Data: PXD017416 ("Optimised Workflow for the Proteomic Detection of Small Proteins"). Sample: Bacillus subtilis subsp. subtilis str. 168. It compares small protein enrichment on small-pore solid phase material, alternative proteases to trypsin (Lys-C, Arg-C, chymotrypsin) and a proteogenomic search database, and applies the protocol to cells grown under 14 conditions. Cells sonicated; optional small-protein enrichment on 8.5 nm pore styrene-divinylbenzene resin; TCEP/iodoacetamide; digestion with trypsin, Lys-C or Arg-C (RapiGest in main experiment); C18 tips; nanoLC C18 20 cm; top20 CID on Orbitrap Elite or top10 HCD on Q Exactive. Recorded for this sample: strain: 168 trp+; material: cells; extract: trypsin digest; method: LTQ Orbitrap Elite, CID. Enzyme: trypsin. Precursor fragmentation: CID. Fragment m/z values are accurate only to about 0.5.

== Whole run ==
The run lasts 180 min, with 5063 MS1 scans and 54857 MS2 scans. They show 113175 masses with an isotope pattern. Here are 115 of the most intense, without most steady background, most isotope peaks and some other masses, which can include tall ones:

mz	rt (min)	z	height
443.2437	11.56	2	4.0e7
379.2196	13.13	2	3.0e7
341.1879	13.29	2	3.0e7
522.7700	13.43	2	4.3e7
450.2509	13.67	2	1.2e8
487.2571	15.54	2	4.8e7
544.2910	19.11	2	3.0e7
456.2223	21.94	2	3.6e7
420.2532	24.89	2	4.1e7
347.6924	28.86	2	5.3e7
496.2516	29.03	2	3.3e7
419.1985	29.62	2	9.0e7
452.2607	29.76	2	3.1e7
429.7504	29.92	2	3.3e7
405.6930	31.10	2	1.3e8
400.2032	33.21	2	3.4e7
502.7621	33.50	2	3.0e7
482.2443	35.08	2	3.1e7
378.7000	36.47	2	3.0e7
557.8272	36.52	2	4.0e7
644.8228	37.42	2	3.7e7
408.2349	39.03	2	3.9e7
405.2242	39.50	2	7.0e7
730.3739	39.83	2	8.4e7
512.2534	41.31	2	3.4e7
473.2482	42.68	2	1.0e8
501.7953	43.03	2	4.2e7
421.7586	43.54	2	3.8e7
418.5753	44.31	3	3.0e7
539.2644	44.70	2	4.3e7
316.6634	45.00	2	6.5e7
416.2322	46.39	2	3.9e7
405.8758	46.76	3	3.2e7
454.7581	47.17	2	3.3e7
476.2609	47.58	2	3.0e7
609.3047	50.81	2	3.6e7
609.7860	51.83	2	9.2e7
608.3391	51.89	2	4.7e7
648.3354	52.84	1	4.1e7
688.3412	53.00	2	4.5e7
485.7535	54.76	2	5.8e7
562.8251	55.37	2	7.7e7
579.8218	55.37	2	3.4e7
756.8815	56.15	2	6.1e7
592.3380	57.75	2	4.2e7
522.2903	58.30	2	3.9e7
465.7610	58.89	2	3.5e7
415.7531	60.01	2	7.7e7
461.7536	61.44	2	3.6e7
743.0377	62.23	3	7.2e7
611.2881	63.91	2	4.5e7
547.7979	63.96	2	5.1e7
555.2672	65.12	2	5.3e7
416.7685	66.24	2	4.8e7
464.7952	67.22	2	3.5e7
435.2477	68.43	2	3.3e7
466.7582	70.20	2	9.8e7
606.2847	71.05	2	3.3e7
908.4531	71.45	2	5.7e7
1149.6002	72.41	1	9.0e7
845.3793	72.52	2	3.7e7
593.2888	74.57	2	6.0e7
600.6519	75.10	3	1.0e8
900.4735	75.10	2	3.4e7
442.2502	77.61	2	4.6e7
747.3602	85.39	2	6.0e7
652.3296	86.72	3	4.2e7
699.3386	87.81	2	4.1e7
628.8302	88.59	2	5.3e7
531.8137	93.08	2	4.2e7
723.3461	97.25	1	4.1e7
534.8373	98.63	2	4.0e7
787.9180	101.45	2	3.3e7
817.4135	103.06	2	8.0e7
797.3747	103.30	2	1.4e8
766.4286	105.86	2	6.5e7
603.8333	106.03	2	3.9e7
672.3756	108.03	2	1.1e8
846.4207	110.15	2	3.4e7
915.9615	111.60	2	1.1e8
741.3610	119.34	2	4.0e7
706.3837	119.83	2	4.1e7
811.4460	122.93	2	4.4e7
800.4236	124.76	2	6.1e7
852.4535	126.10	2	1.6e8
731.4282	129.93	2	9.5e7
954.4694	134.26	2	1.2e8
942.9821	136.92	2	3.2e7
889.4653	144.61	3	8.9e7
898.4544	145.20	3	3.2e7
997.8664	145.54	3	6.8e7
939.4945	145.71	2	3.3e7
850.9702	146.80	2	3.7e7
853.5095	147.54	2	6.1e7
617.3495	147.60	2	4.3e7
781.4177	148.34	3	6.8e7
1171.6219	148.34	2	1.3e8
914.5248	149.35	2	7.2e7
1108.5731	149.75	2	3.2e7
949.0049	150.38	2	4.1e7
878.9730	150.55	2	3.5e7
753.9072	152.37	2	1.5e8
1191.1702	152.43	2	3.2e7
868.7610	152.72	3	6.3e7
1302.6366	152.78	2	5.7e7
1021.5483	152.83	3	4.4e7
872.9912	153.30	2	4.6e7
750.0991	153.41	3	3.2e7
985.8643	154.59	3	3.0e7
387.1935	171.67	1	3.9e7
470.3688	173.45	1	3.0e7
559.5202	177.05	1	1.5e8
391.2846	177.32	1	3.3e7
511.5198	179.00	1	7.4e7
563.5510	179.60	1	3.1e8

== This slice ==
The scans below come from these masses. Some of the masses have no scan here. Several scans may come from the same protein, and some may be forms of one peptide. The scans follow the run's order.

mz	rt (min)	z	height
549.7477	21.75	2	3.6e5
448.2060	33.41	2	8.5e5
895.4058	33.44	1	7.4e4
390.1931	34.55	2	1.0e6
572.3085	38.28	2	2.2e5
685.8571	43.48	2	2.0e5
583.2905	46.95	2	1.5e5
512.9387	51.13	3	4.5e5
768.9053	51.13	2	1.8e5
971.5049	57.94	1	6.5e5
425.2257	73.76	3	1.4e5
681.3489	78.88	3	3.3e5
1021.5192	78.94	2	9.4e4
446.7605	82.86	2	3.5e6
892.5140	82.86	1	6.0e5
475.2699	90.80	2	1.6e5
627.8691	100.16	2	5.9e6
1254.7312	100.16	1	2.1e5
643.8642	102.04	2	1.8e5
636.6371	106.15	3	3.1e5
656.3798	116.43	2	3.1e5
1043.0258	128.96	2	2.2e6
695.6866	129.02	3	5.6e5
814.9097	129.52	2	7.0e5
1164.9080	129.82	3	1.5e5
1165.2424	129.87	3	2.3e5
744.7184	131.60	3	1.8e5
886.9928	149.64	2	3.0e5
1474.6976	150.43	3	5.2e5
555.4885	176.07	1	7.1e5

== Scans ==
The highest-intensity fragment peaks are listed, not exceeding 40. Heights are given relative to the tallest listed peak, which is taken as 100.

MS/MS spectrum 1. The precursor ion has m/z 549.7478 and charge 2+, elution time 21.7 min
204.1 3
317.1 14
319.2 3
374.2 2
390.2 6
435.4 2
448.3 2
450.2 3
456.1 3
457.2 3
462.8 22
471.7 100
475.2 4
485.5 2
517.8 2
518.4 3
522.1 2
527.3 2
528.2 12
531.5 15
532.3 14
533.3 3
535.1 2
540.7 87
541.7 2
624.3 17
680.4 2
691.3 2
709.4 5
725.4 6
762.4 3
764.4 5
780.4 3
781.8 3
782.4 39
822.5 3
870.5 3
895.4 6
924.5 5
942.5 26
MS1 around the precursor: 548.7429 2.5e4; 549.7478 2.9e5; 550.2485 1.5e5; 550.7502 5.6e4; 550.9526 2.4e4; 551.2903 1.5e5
Sequence: GVC[Carbamidomethyl]GTAYAN[Deamidated]GK (0.99)
Labelled peaks: 204.1 (y2), 317.1 (b3), 319.2 (y3), 374.2 (b4), 390.2 (y4), 462.8 (y9-H2O²⁺), 471.7 (y9²⁺), 475.2 (b5), 528.2 (b6-H2O), 540.7 (precursor-H2O²⁺), 624.3 (y6), 691.3 (b7-H2O), 709.4 (b7), 725.4 (y7), 762.4 (b8-H2O), 764.4 (y8-H2O), 780.4 (b8), 782.4 (y8), 895.4 (b9), 942.5 (y9)

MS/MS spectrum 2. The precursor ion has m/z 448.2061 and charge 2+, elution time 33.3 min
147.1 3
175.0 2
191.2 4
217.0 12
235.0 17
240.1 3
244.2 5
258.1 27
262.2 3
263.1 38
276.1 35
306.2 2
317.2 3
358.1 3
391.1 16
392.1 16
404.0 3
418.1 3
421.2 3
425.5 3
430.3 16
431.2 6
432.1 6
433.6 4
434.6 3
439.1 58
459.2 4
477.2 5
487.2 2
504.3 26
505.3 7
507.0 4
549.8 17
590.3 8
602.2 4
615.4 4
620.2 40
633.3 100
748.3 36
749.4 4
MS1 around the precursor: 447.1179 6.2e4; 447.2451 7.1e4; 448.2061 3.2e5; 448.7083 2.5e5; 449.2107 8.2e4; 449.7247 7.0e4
Sequence: FDEIDEK (0.99)
Labelled peaks: 147.1 (y1), 235.0 (a2), 258.1 (y2-H2O), 263.1 (b2), 276.1 (y2), 317.2 (y5²⁺), 391.1 (y3), 392.1 (b3), 439.1 (precursor-H2O²⁺), 477.2 (a4), 504.3 (y4), 602.2 (b5-H2O), 615.4 (y5-H2O), 620.2 (b5), 633.3 (y5), 748.3 (y6)

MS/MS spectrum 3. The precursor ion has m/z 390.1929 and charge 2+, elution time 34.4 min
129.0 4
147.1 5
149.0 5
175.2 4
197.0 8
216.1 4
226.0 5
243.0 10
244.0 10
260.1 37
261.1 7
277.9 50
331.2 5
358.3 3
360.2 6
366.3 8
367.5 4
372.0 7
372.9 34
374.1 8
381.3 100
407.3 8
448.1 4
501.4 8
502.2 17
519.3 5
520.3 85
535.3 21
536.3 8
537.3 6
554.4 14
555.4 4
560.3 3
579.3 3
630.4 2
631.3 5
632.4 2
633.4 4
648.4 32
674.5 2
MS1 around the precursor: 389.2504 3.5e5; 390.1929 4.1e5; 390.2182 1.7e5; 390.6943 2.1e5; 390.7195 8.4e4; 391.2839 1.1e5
Sequence: no confident match

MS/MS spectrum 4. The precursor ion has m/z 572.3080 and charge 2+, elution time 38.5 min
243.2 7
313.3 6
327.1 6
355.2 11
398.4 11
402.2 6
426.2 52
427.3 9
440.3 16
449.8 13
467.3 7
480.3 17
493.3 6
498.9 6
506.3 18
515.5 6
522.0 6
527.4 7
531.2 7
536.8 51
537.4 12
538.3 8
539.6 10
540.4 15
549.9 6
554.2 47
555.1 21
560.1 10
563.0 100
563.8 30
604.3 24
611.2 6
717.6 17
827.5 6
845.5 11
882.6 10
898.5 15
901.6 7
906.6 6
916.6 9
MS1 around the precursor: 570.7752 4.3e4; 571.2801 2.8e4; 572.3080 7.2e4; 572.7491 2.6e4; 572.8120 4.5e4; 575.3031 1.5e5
Sequence: IANQIDSNIR (0.99)
Labelled peaks: 402.2 (y3), 427.3 (b4), 480.3 (y8²⁺), 540.4 (b5), 563.0 (precursor-H2O²⁺), 604.3 (y5), 717.6 (y6), 827.5 (y7-H2O), 845.5 (y7)

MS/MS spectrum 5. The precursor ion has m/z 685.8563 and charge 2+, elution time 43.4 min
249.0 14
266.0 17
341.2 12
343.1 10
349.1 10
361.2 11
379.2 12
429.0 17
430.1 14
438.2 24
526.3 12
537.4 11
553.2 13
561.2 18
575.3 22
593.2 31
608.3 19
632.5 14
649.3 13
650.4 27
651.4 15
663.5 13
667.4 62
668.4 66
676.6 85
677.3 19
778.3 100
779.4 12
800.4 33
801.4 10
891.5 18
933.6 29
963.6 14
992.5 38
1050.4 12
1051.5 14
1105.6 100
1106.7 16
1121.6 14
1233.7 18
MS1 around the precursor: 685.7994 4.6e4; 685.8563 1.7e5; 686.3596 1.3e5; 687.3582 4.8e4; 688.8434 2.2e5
Sequence: HQLTLPQDYQK (0.99)
Labelled peaks: 249.0 (b2-NH3), 266.0 (b2), 341.2 (y5²⁺), 361.2 (b3-H2O), 379.2 (b3), 438.2 (y3), 553.2 (y4), 575.3 (b5-H2O), 593.2 (b5), 676.6 (precursor-H2O²⁺), 778.3 (y6), 779.4 (y6 iso1), 800.4 (b7-H2O), 891.5 (y7), 933.6 (b8), 992.5 (y8), 1105.6 (y9), 1106.7 (y9 iso1), 1233.7 (y10)

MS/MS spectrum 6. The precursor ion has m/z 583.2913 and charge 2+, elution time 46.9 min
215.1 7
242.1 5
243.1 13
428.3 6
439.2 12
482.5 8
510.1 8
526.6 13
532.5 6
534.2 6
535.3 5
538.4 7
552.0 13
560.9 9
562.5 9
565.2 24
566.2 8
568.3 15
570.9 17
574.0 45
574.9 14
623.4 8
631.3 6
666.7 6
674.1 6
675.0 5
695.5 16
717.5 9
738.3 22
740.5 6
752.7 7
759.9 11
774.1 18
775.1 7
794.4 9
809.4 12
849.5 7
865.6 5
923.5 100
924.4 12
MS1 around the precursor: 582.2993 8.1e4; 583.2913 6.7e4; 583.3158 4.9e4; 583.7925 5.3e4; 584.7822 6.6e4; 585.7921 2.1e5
Sequence: LENADALYEK (0.99)
Labelled peaks: 215.1 (a2), 243.1 (b2), 428.3 (b4), 439.2 (y3), 534.2 (y4-H2O), 574.0 (precursor-H2O²⁺), 623.4 (y5), 738.3 (y6), 809.4 (y7), 923.5 (y8), 924.4 (y8 iso1)

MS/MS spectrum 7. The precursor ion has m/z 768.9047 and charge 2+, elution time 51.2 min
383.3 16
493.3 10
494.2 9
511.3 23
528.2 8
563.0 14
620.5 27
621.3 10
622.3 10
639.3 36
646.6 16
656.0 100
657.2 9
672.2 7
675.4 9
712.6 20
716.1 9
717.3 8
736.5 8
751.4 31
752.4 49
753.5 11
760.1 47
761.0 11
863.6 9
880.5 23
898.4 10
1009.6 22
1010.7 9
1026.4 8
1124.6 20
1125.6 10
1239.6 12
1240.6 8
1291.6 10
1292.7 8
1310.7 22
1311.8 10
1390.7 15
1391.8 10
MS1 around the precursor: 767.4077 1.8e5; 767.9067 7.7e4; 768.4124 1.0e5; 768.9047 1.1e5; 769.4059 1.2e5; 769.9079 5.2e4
Sequence: LLADDEQLQQHVK (0.99)
Labelled peaks: 383.3 (y3), 493.3 (y4-H2O), 511.3 (y4), 528.2 (b5), 563.0 (y9²⁺), 620.5 (y10²⁺), 639.3 (y5), 656.0 (y11²⁺), 712.6 (y12²⁺), 752.4 (y6), 753.5 (y6 iso1), 760.1 (precursor-H2O²⁺), 880.5 (y7 or b8-H2O), 898.4 (b8), 1009.6 (y8), 1010.7 (y8 iso1), 1026.4 (b9), 1124.6 (y9), 1125.6 (y9 iso1), 1239.6 (y10), 1240.6 (y10 iso1), 1291.6 (b11), 1292.7 (b11 iso1), 1310.7 (y11), 1311.8 (y11 iso1), 1390.7 (b12), 1391.8 (b12 iso1)

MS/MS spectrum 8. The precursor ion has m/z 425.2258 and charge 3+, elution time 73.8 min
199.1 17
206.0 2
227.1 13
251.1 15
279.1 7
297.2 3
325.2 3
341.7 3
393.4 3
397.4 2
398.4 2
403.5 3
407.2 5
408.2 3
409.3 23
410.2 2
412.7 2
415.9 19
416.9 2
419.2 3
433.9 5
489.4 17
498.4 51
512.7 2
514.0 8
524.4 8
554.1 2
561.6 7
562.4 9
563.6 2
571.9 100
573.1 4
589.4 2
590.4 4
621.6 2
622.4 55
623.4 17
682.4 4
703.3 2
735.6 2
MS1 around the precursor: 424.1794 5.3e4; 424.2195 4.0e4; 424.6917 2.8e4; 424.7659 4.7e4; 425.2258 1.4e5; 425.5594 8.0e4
Sequence: MFEAIGHEVIK (0.99)
Labelled peaks: 251.1 (a2), 279.1 (b2), 325.2 (b6²⁺), 341.7 (y6²⁺), 398.4 (y7²⁺), 433.9 (y8²⁺), 489.4 (y9-H2O²⁺), 498.4 (y9²⁺), 571.9 (y10²⁺), 682.4 (y6)

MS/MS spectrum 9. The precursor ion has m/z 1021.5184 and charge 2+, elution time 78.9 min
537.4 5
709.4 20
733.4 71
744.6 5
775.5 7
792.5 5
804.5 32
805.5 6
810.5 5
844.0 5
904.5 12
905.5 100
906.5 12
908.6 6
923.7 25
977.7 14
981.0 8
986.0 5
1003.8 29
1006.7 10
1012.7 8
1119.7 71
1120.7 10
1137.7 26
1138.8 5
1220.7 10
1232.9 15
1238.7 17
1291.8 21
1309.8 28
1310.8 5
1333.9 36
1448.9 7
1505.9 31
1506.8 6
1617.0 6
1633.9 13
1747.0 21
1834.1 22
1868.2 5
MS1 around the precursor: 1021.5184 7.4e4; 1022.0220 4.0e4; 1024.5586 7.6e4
Sequence: AHSLQGDTLTITAPNEFAR (0.99)
Labelled peaks: 537.4 (b5), 709.4 (b7), 733.4 (y6), 744.6 (y14-H2O²⁺), 792.5 (b8-H2O), 804.5 (y7), 805.5 (y7 iso1), 810.5 (b8), 905.5 (y8), 908.6 (y17-H2O²⁺), 923.7 (b9), 986.0 (y18²⁺), 1006.7 (b10-H2O), 1012.7 (precursor-H2O²⁺), 1119.7 (y10), 1120.7 (y10 iso1), 1137.7 (b11), 1138.8 (b11 iso1), 1220.7 (b12-H2O), 1232.9 (y11), 1238.7 (b12), 1291.8 (b13-H2O), 1309.8 (b13), 1310.8 (b13 iso1), 1333.9 (y12), 1448.9 (y13), 1505.9 (y14), 1506.8 (y14 iso1), 1617.0 (y15-NH3), 1633.9 (y15), 1747.0 (y16), 1834.1 (y17), 1868.2 (b18)

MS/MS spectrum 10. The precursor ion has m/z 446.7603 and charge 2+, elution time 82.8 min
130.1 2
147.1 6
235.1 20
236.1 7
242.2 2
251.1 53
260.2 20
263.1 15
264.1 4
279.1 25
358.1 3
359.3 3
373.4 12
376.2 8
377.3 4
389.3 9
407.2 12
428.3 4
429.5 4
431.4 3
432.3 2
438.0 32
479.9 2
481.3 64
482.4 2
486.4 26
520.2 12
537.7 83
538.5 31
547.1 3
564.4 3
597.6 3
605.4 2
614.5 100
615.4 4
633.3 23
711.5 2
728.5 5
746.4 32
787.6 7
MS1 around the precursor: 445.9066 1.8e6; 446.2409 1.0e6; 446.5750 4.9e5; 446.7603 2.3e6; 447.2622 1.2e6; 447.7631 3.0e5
Sequence: DYQLLLK (0.95)
Labelled peaks: 130.1 (y1-NH3), 147.1 (y1), 242.2 (y2-H2O), 251.1 (a2), 260.2 (y2), 279.1 (b2), 373.4 (y3), 389.3 (y6²⁺ or b3-H2O), 407.2 (b3), 438.0 (precursor-H2O²⁺), 486.4 (y4), 520.2 (b4), 605.4 (a5), 614.5 (y5), 633.3 (b5), 728.5 (b6-H2O), 746.4 (b6)

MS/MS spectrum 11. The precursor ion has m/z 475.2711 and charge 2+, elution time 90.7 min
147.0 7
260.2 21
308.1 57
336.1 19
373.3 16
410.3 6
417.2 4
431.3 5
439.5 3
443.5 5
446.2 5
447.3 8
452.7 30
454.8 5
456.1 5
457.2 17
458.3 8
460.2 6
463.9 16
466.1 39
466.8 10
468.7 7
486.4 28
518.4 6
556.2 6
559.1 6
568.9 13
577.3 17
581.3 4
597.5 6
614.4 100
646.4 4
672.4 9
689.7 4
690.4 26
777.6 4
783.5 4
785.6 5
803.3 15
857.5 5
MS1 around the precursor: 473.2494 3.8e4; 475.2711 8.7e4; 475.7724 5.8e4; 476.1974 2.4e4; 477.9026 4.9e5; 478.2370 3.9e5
Compared with scan 10, this peptide measures about 57.02 Da heavier. Recurring here: scan 10's y1, y2, y3, y4 and y5. Moved by the same mass: that scan's b2 to 336.1, b4 to 577.3, b5 to 690.4, b6 to 803.3.
Sequence: [Carbamidomethyl]-DYQLLLK (0.60); alternatively D[Carbamidomethyl]YQLLLK (0.20)
The doubt is over which residue is modified.
Labelled peaks, assuming the first: 147.0 (y1), 260.2 (y2), 308.1 (a2), 336.1 (b2), 373.3 (y3), 446.2 (b3-H2O), 447.3 (b3-NH3), 466.1 (precursor-H2O²⁺), 486.4 (y4), 559.1 (b4-H2O), 577.3 (b4), 597.5 (y5-NH3), 614.4 (y5), 672.4 (b5-H2O), 690.4 (b5), 777.6 (y6), 803.3 (b6)

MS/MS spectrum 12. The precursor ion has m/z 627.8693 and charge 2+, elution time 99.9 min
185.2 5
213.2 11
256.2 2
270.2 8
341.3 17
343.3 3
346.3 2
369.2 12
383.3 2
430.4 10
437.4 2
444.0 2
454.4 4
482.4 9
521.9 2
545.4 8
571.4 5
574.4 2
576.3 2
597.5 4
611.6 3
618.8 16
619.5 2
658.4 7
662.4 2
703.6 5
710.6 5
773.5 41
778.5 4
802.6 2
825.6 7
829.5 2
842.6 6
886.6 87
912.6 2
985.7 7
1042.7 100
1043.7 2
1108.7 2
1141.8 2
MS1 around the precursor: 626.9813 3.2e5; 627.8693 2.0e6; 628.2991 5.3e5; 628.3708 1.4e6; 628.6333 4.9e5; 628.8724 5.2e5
Sequence: IVGVLDIDSPVK (0.99)
Labelled peaks: 185.2 (a2), 213.2 (b2), 270.2 (b3), 341.3 (a4), 343.3 (y3), 369.2 (b4), 430.4 (y4), 444.0 (y8²⁺), 454.4 (a5), 482.4 (b5), 545.4 (y5), 571.4 (y11²⁺), 597.5 (b6), 618.8 (precursor-H2O²⁺), 658.4 (y6), 710.6 (b7), 773.5 (y7), 825.6 (b8), 886.6 (y8), 912.6 (b9), 985.7 (y9), 1042.7 (y10), 1043.7 (y10 iso1), 1108.7 (b11)

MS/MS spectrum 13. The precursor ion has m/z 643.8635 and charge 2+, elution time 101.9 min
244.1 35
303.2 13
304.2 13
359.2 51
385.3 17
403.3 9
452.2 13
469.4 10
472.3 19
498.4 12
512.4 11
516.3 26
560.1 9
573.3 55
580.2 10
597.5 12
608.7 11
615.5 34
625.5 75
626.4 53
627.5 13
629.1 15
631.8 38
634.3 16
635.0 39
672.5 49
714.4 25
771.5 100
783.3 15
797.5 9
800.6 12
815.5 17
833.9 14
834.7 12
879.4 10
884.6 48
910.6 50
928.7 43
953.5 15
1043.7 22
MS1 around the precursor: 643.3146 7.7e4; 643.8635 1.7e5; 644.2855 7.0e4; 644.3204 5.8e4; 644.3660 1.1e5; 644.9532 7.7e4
Sequence: SDSLIVVTLDPK (0.99)
Labelled peaks: 244.1 (y2), 359.2 (y3), 385.3 (b4-H2O), 403.3 (b4), 472.3 (y4), 498.4 (b5-H2O), 516.3 (b5), 573.3 (y5), 597.5 (b6-H2O), 615.5 (b6), 635.0 (precursor-H2O²⁺), 672.5 (y6), 714.4 (b7), 771.5 (y7), 797.5 (b8-H2O), 815.5 (b8), 884.6 (y8), 910.6 (b9-H2O), 928.7 (b9), 1043.7 (b10)

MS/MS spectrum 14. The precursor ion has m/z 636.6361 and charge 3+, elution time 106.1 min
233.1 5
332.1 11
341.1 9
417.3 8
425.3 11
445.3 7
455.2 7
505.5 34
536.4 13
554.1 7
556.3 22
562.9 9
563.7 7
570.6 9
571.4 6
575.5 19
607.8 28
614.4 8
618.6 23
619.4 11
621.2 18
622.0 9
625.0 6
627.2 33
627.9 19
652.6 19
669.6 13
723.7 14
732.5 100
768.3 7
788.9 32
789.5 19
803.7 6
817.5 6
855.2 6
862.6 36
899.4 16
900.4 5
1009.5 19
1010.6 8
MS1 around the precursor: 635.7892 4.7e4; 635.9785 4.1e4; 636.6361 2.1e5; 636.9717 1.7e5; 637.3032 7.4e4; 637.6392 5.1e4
Sequence: SPFIC[Carbamidomethyl]YMPNELMIHR (0.99)
Labelled peaks: 332.1 (b3), 425.3 (y3), 445.3 (b4), 505.5 (y8²⁺), 556.3 (y4), 570.6 (y9²⁺), 575.5 (y13³⁺), 607.8 (y14³⁺), 652.6 (y10²⁺), 669.6 (y5), 732.5 (y11²⁺), 768.3 (b6), 788.9 (y12²⁺), 862.6 (y13²⁺), 899.4 (b7), 900.4 (b7 iso1), 1009.5 (y8), 1010.6 (y8 iso1)

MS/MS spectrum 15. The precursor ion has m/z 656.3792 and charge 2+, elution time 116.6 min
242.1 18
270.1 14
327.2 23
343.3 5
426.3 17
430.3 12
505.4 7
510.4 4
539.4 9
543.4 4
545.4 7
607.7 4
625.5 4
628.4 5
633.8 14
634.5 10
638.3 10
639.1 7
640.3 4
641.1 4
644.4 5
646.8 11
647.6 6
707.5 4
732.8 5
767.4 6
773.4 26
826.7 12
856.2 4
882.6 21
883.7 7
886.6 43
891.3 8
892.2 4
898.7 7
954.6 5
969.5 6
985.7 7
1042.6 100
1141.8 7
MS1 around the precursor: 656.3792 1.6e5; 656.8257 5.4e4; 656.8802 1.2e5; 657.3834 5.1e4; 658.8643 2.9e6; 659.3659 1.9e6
Relative to scan 12, the neutral mass is about 57.02 Da heavier. Shared peaks include that scan's y3, y4, y5, y7, y8, y9 and y10. Shifted by that mass: that scan's b2 to 270.1, b3 to 327.2, b4 to 426.3, b5 to 539.4, b7 to 767.4.
Sequence: [Carbamidomethyl]-IVGVLDIDSPVK (0.85)
Labelled peaks: 242.1 (a2), 270.1 (b2), 327.2 (b3), 343.3 (y3), 426.3 (b4), 430.3 (y4), 539.4 (b5), 545.4 (y5), 647.6 (precursor-H2O²⁺), 767.4 (b7), 773.4 (y7), 882.6 (b8), 883.7 (b8 iso1), 886.6 (y8), 969.5 (b9), 985.7 (y9), 1042.6 (y10), 1141.8 (y11)

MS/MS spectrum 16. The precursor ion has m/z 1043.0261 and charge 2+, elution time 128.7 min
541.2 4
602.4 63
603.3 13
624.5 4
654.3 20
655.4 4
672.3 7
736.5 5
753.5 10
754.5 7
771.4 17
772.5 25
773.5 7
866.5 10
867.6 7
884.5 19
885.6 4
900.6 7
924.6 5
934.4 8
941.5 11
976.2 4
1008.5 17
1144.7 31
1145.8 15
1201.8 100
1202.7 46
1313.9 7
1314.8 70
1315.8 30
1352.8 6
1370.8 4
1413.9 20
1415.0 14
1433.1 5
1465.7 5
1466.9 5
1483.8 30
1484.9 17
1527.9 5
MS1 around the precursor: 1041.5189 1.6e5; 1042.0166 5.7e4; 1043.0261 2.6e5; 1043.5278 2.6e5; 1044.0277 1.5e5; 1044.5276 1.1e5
Sequence: EEDGQLVLGPFQGLPAC[Carbamidomethyl]VR (0.90)
Labelled peaks: 541.2 (b5-H2O), 602.4 (y5), 603.3 (y5 iso1), 654.3 (b6-H2O), 672.3 (b6), 753.5 (b7-H2O), 771.4 (b7), 772.5 (y7), 773.5 (y7 iso1), 866.5 (b8-H2O), 884.5 (b8), 885.6 (b8 iso1), 900.6 (y8), 924.6 (b9-NH3), 941.5 (b9), 1144.7 (y10), 1145.8 (y10 iso1), 1201.8 (y11), 1202.7 (y11 iso1), 1313.9 (b12), 1314.8 (y12), 1315.8 (y12 iso1), 1352.8 (b13-H2O), 1370.8 (b13), 1413.9 (y13), 1415.0 (y13 iso1), 1465.7 (b14-H2O), 1483.8 (b14), 1484.9 (b14 iso1)

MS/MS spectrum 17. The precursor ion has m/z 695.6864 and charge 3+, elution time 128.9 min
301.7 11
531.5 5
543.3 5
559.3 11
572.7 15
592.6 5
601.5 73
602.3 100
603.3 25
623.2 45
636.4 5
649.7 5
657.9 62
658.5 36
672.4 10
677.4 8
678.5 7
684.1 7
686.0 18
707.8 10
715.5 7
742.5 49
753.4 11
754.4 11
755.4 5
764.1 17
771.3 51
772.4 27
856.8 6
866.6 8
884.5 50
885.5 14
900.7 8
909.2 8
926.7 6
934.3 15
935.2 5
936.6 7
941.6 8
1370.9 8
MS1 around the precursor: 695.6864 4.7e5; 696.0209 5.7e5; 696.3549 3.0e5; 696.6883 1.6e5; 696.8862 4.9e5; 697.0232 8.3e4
The same neutral mass as scan 16, in a different charge state and at about the same time. Shared peaks include that scan's b6, b7, b8, b9, b13, y5 and y8.
Sequence: EEDGQLVLGPFQGLPAC[Carbamidomethyl]VR (0.99)
Labelled peaks: 301.7 (y5²⁺), 559.3 (b5), 572.7 (y10²⁺), 601.5 (y11²⁺), 602.3 (y5), 603.3 (y5 iso1), 672.4 (b6), 686.0 (b13²⁺), 707.8 (y13²⁺), 715.5 (y6), 742.5 (b14²⁺), 753.4 (b7-H2O), 754.4 (b7-NH3 or y7-H2O), 764.1 (y14²⁺), 771.3 (b7), 856.8 (y16²⁺), 866.6 (b8-H2O), 884.5 (b8), 885.5 (b8 iso1), 900.7 (y8), 941.6 (b9), 1370.9 (b13)

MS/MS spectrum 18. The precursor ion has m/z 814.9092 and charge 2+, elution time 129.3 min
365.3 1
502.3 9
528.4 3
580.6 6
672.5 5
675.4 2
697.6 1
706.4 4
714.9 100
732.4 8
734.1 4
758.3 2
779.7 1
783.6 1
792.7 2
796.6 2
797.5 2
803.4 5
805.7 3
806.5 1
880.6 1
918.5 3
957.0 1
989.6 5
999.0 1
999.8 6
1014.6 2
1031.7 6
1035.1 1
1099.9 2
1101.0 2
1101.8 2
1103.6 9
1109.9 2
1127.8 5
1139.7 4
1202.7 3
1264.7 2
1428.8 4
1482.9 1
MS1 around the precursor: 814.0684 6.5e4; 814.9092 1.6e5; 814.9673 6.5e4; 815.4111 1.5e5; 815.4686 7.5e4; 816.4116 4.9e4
Sequence: SLPEVNWAGFYFAK (0.99)
Labelled peaks: 365.3 (y3), 528.4 (y4), 675.4 (y5), 714.9 (y12²⁺), 732.4 (y6), 803.4 (y7), 989.6 (y8), 1101.8 (b10), 1103.6 (y9), 1202.7 (y10), 1264.7 (b11), 1428.8 (y12)

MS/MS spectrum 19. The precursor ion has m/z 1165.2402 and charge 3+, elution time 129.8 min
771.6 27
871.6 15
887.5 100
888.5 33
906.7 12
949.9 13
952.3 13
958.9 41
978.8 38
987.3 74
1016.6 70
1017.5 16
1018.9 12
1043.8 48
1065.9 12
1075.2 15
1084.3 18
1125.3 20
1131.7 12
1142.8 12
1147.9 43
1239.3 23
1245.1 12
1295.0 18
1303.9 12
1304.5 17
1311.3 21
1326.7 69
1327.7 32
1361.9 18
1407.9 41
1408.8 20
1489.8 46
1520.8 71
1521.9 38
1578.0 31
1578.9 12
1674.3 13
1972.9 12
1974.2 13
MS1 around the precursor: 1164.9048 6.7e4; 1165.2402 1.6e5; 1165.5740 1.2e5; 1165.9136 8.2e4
Sequence: KIDTLSITGSDLYLGPNNTYYFEPDATNLEK selected as M+1 (0.30); alternatively KIDTLSITGSDLYLGPNN[Deamidated]TYYFEPDATNLEK (0.30); alternatively KIDTLSITGSDLYLGPN[Deamidated]NTYYFEPDATNLEK (0.30)
Labelled peaks, assuming the first: 771.6 (b7), 887.5 (y8), 888.5 (y8 iso1), 952.3 (b18²⁺), 958.9 (y16²⁺), 987.3 (y17²⁺), 1016.6 (y9), 1017.5 (y9 iso1), 1043.8 (y18²⁺), 1075.2 (b20-H2O²⁺), 1084.3 (b20²⁺), 1125.3 (y19²⁺), 1131.7 (b11), 1239.3 (y21²⁺ or b22²⁺), 1303.9 (b23²⁺), 1311.3 (y23²⁺), 1326.7 (y11), 1327.7 (y11 iso1), 1361.9 (y24²⁺), 1407.9 (b13), 1408.8 (b13 iso1), 1489.8 (y12), 1520.8 (b14), 1521.9 (b14 iso1), 1578.0 (b15), 1578.9 (b15 iso1), 1972.9 (y17)

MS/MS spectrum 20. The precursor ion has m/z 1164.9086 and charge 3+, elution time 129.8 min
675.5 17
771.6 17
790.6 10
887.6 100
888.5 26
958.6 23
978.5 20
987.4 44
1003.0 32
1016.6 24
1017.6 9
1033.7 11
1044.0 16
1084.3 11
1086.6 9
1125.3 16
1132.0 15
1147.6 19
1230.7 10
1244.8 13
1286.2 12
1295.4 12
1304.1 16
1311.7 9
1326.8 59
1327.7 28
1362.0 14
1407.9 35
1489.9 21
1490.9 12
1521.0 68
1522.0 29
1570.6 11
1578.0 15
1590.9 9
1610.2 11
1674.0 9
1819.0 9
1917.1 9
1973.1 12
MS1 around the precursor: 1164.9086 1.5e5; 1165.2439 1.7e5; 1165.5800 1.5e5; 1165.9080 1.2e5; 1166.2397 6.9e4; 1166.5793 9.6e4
Sequence: KIDTLSITGSDLYLGPNNTYYFEPDATNLEK (0.99)
Labelled peaks: 675.5 (y6), 771.6 (b7), 790.6 (y7), 887.6 (y8), 888.5 (y8 iso1), 958.6 (y16²⁺), 987.4 (y17²⁺), 1016.6 (y9), 1017.6 (y9 iso1), 1084.3 (b20²⁺), 1125.3 (y19²⁺), 1244.8 (b12), 1326.8 (y11), 1327.7 (y11 iso1), 1362.0 (y24²⁺), 1407.9 (b13), 1489.9 (y12), 1490.9 (y12 iso1), 1521.0 (b14), 1522.0 (b14 iso1), 1578.0 (b15), 1590.9 (y13), 1674.0 (b30²⁺ or y30-H2O²⁺), 1819.0 (y15), 1973.1 (y17)

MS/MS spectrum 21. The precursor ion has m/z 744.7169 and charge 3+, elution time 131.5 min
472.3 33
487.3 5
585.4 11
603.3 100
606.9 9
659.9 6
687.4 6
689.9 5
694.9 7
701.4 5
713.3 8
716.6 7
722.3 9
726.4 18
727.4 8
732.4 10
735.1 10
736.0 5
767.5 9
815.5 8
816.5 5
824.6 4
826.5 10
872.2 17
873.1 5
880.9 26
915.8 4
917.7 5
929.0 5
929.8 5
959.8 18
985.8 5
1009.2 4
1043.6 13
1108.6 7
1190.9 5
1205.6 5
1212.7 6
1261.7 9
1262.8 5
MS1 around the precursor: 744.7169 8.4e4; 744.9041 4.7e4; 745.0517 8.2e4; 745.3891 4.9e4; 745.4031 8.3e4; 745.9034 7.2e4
Sequence: GGKDETVETVENFLQIPIDK (0.99)
Labelled peaks: 472.3 (y4), 585.4 (y5), 687.4 (b7), 694.9 (b13-H2O²⁺), 713.3 (y6), 815.5 (b15-H2O²⁺), 824.6 (b15²⁺), 826.5 (y7), 872.2 (b16-H2O²⁺), 880.9 (b16²⁺), 929.0 (y16-H2O²⁺), 1043.6 (b19²⁺)

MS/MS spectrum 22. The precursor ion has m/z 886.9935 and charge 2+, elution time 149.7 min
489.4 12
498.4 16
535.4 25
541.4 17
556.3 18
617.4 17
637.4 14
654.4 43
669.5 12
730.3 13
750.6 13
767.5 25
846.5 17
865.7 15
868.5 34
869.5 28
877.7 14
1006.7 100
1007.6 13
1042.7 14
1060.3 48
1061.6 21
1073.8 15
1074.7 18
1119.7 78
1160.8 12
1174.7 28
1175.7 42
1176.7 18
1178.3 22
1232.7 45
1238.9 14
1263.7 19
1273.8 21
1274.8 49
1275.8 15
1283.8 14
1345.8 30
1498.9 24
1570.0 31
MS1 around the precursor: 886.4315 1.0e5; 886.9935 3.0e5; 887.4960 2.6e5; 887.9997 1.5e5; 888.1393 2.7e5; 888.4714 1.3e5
Sequence: NVDVLLIDDIQFLAGK (0.90)
Labelled peaks: 535.4 (y5), 541.4 (b5), 637.4 (b6-NH3), 654.4 (b6), 750.6 (b7-NH3), 767.5 (b7), 1006.7 (y9), 1007.6 (y9 iso1), 1119.7 (y10), 1232.7 (y11), 1238.9 (b11), 1345.8 (y12), 1498.9 (b13), 1570.0 (b14)

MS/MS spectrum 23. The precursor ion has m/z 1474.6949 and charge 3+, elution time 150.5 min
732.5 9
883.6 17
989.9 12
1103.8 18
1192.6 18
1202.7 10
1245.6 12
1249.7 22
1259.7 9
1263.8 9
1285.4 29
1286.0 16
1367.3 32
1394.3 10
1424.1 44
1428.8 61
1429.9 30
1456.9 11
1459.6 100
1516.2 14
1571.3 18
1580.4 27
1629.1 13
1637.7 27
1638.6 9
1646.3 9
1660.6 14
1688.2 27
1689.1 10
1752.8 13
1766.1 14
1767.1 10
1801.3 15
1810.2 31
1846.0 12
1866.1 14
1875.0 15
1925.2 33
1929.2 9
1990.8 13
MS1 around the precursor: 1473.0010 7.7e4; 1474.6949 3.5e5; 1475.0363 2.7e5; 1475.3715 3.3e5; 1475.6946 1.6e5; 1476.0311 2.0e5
Against scan 18, this peptide measures about 2793.26 Da heavier. The peaks in common include scan 18's y6, y8, y9, y10 and y12.
Sequence: QLEAMTEDETDQIANYAN[Deamidated]ASALLYHSLPEVNWAGFYFAK (0.80); alternatively QLEAMTEDETDQIAN[Deamidated]YANASALLYHSLPEVNWAGFYFAK (0.10)
The doubt is over which residue is modified.
Labelled peaks, assuming the first: 732.5 (y6), 883.6 (y15²⁺), 989.9 (y8), 1103.8 (y9), 1192.6 (y21²⁺), 1202.7 (y10), 1245.6 (b11-H2O), 1263.8 (b11), 1286.0 (y23²⁺), 1367.3 (y24²⁺), 1424.1 (y25²⁺), 1428.8 (y12), 1429.9 (y12 iso1), 1459.6 (y26²⁺), 1516.2 (y27²⁺), 1580.4 (y28²⁺), 1629.1 (y14), 1637.7 (y29²⁺), 1660.6 (b30²⁺), 1752.8 (y31²⁺), 1766.1 (y15), 1767.1 (y15 iso1), 1810.2 (b32²⁺ or y32²⁺), 1846.0 (b33²⁺), 1925.2 (y34²⁺), 1929.2 (y16), 1990.8 (y35²⁺)

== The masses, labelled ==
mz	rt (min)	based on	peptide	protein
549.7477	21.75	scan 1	GVC[Carbamidomethyl]GTAYAN[Deamidated]GK	ytsP
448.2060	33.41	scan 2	FDEIDEK	ytsP
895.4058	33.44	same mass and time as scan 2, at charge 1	FDEIDEK	ytsP
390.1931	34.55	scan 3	unassigned	-
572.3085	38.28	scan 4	IANQIDSNIR	dnaA
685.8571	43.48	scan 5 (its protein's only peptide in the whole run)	HQLTLPQDYQK	yobM (rests on one peptide)
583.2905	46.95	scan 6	LENADALYEK	yqeH
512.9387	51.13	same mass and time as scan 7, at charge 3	LLADDEQLQQHVK	dnaA
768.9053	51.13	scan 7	LLADDEQLQQHVK	dnaA
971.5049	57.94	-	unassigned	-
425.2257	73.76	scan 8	MFEAIGHEVIK	rluB
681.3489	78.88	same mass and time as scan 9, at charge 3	AHSLQGDTLTITAPNEFAR	dnaA
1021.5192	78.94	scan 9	AHSLQGDTLTITAPNEFAR	dnaA
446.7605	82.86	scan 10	DYQLLLK	ytsP
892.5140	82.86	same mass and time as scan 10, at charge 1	DYQLLLK	ytsP
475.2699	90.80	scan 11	[Carbamidomethyl]-DYQLLLK (uncertain)	ytsP, if the peptide is right
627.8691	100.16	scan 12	IVGVLDIDSPVK	ytsP
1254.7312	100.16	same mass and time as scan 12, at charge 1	IVGVLDIDSPVK	ytsP
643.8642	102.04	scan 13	SDSLIVVTLDPK	tagV
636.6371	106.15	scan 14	SPFIC[Carbamidomethyl]YMPNELMIHR	yqeH
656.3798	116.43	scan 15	[Carbamidomethyl]-IVGVLDIDSPVK	ytsP
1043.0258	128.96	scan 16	EEDGQLVLGPFQGLPAC[Carbamidomethyl]VR	ytsP
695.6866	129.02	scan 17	EEDGQLVLGPFQGLPAC[Carbamidomethyl]VR	ytsP
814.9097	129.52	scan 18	SLPEVNWAGFYFAK	ytsP
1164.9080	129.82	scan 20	KIDTLSITGSDLYLGPNNTYYFEPDATNLEK	tagV
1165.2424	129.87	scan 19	KIDTLSITGSDLYLGPNNTYYFEPDATNLEK selected as M+1 (modification uncertain)	tagV
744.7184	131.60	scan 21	GGKDETVETVENFLQIPIDK	tagV
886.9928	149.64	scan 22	NVDVLLIDDIQFLAGK	dnaA
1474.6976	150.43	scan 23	QLEAMTEDETDQIANYAN[Deamidated]ASALLYHSLPEVNWAGFYFAK (site uncertain)	ytsP
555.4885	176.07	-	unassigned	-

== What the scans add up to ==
- Scans 1, 2, 10, 12, 15, 16, 17, 18 and 23: 7 peptides of Protein YtsP (ytsP, O34553). These scans cover residues 14-78, 84-94, 128-139 and 142-148 of its 163 residues. Scan 11 may belong here too.
- Scans 4, 7, 9 and 22: 4 peptides of Chromosomal replication initiator protein DnaA (dnaA, P05648). These scans cover residues 33-51, 207-222, 304-313 and 427-439 of its 446 residues.
- Scans 6 and 14: 2 peptides of Uncharacterized protein YqeH (yqeH, P54453). These scans cover residues 272-286 and 289-298 of its 366 residues.
- Scans 13, 19, 20 and 21: 3 peptides of Polyisoprenyl-teichoic acid--peptidoglycan teichoic acid transferase TagV (tagV, P96499). These scans cover residues 96-107, 142-161 and 289-319 of its 391 residues.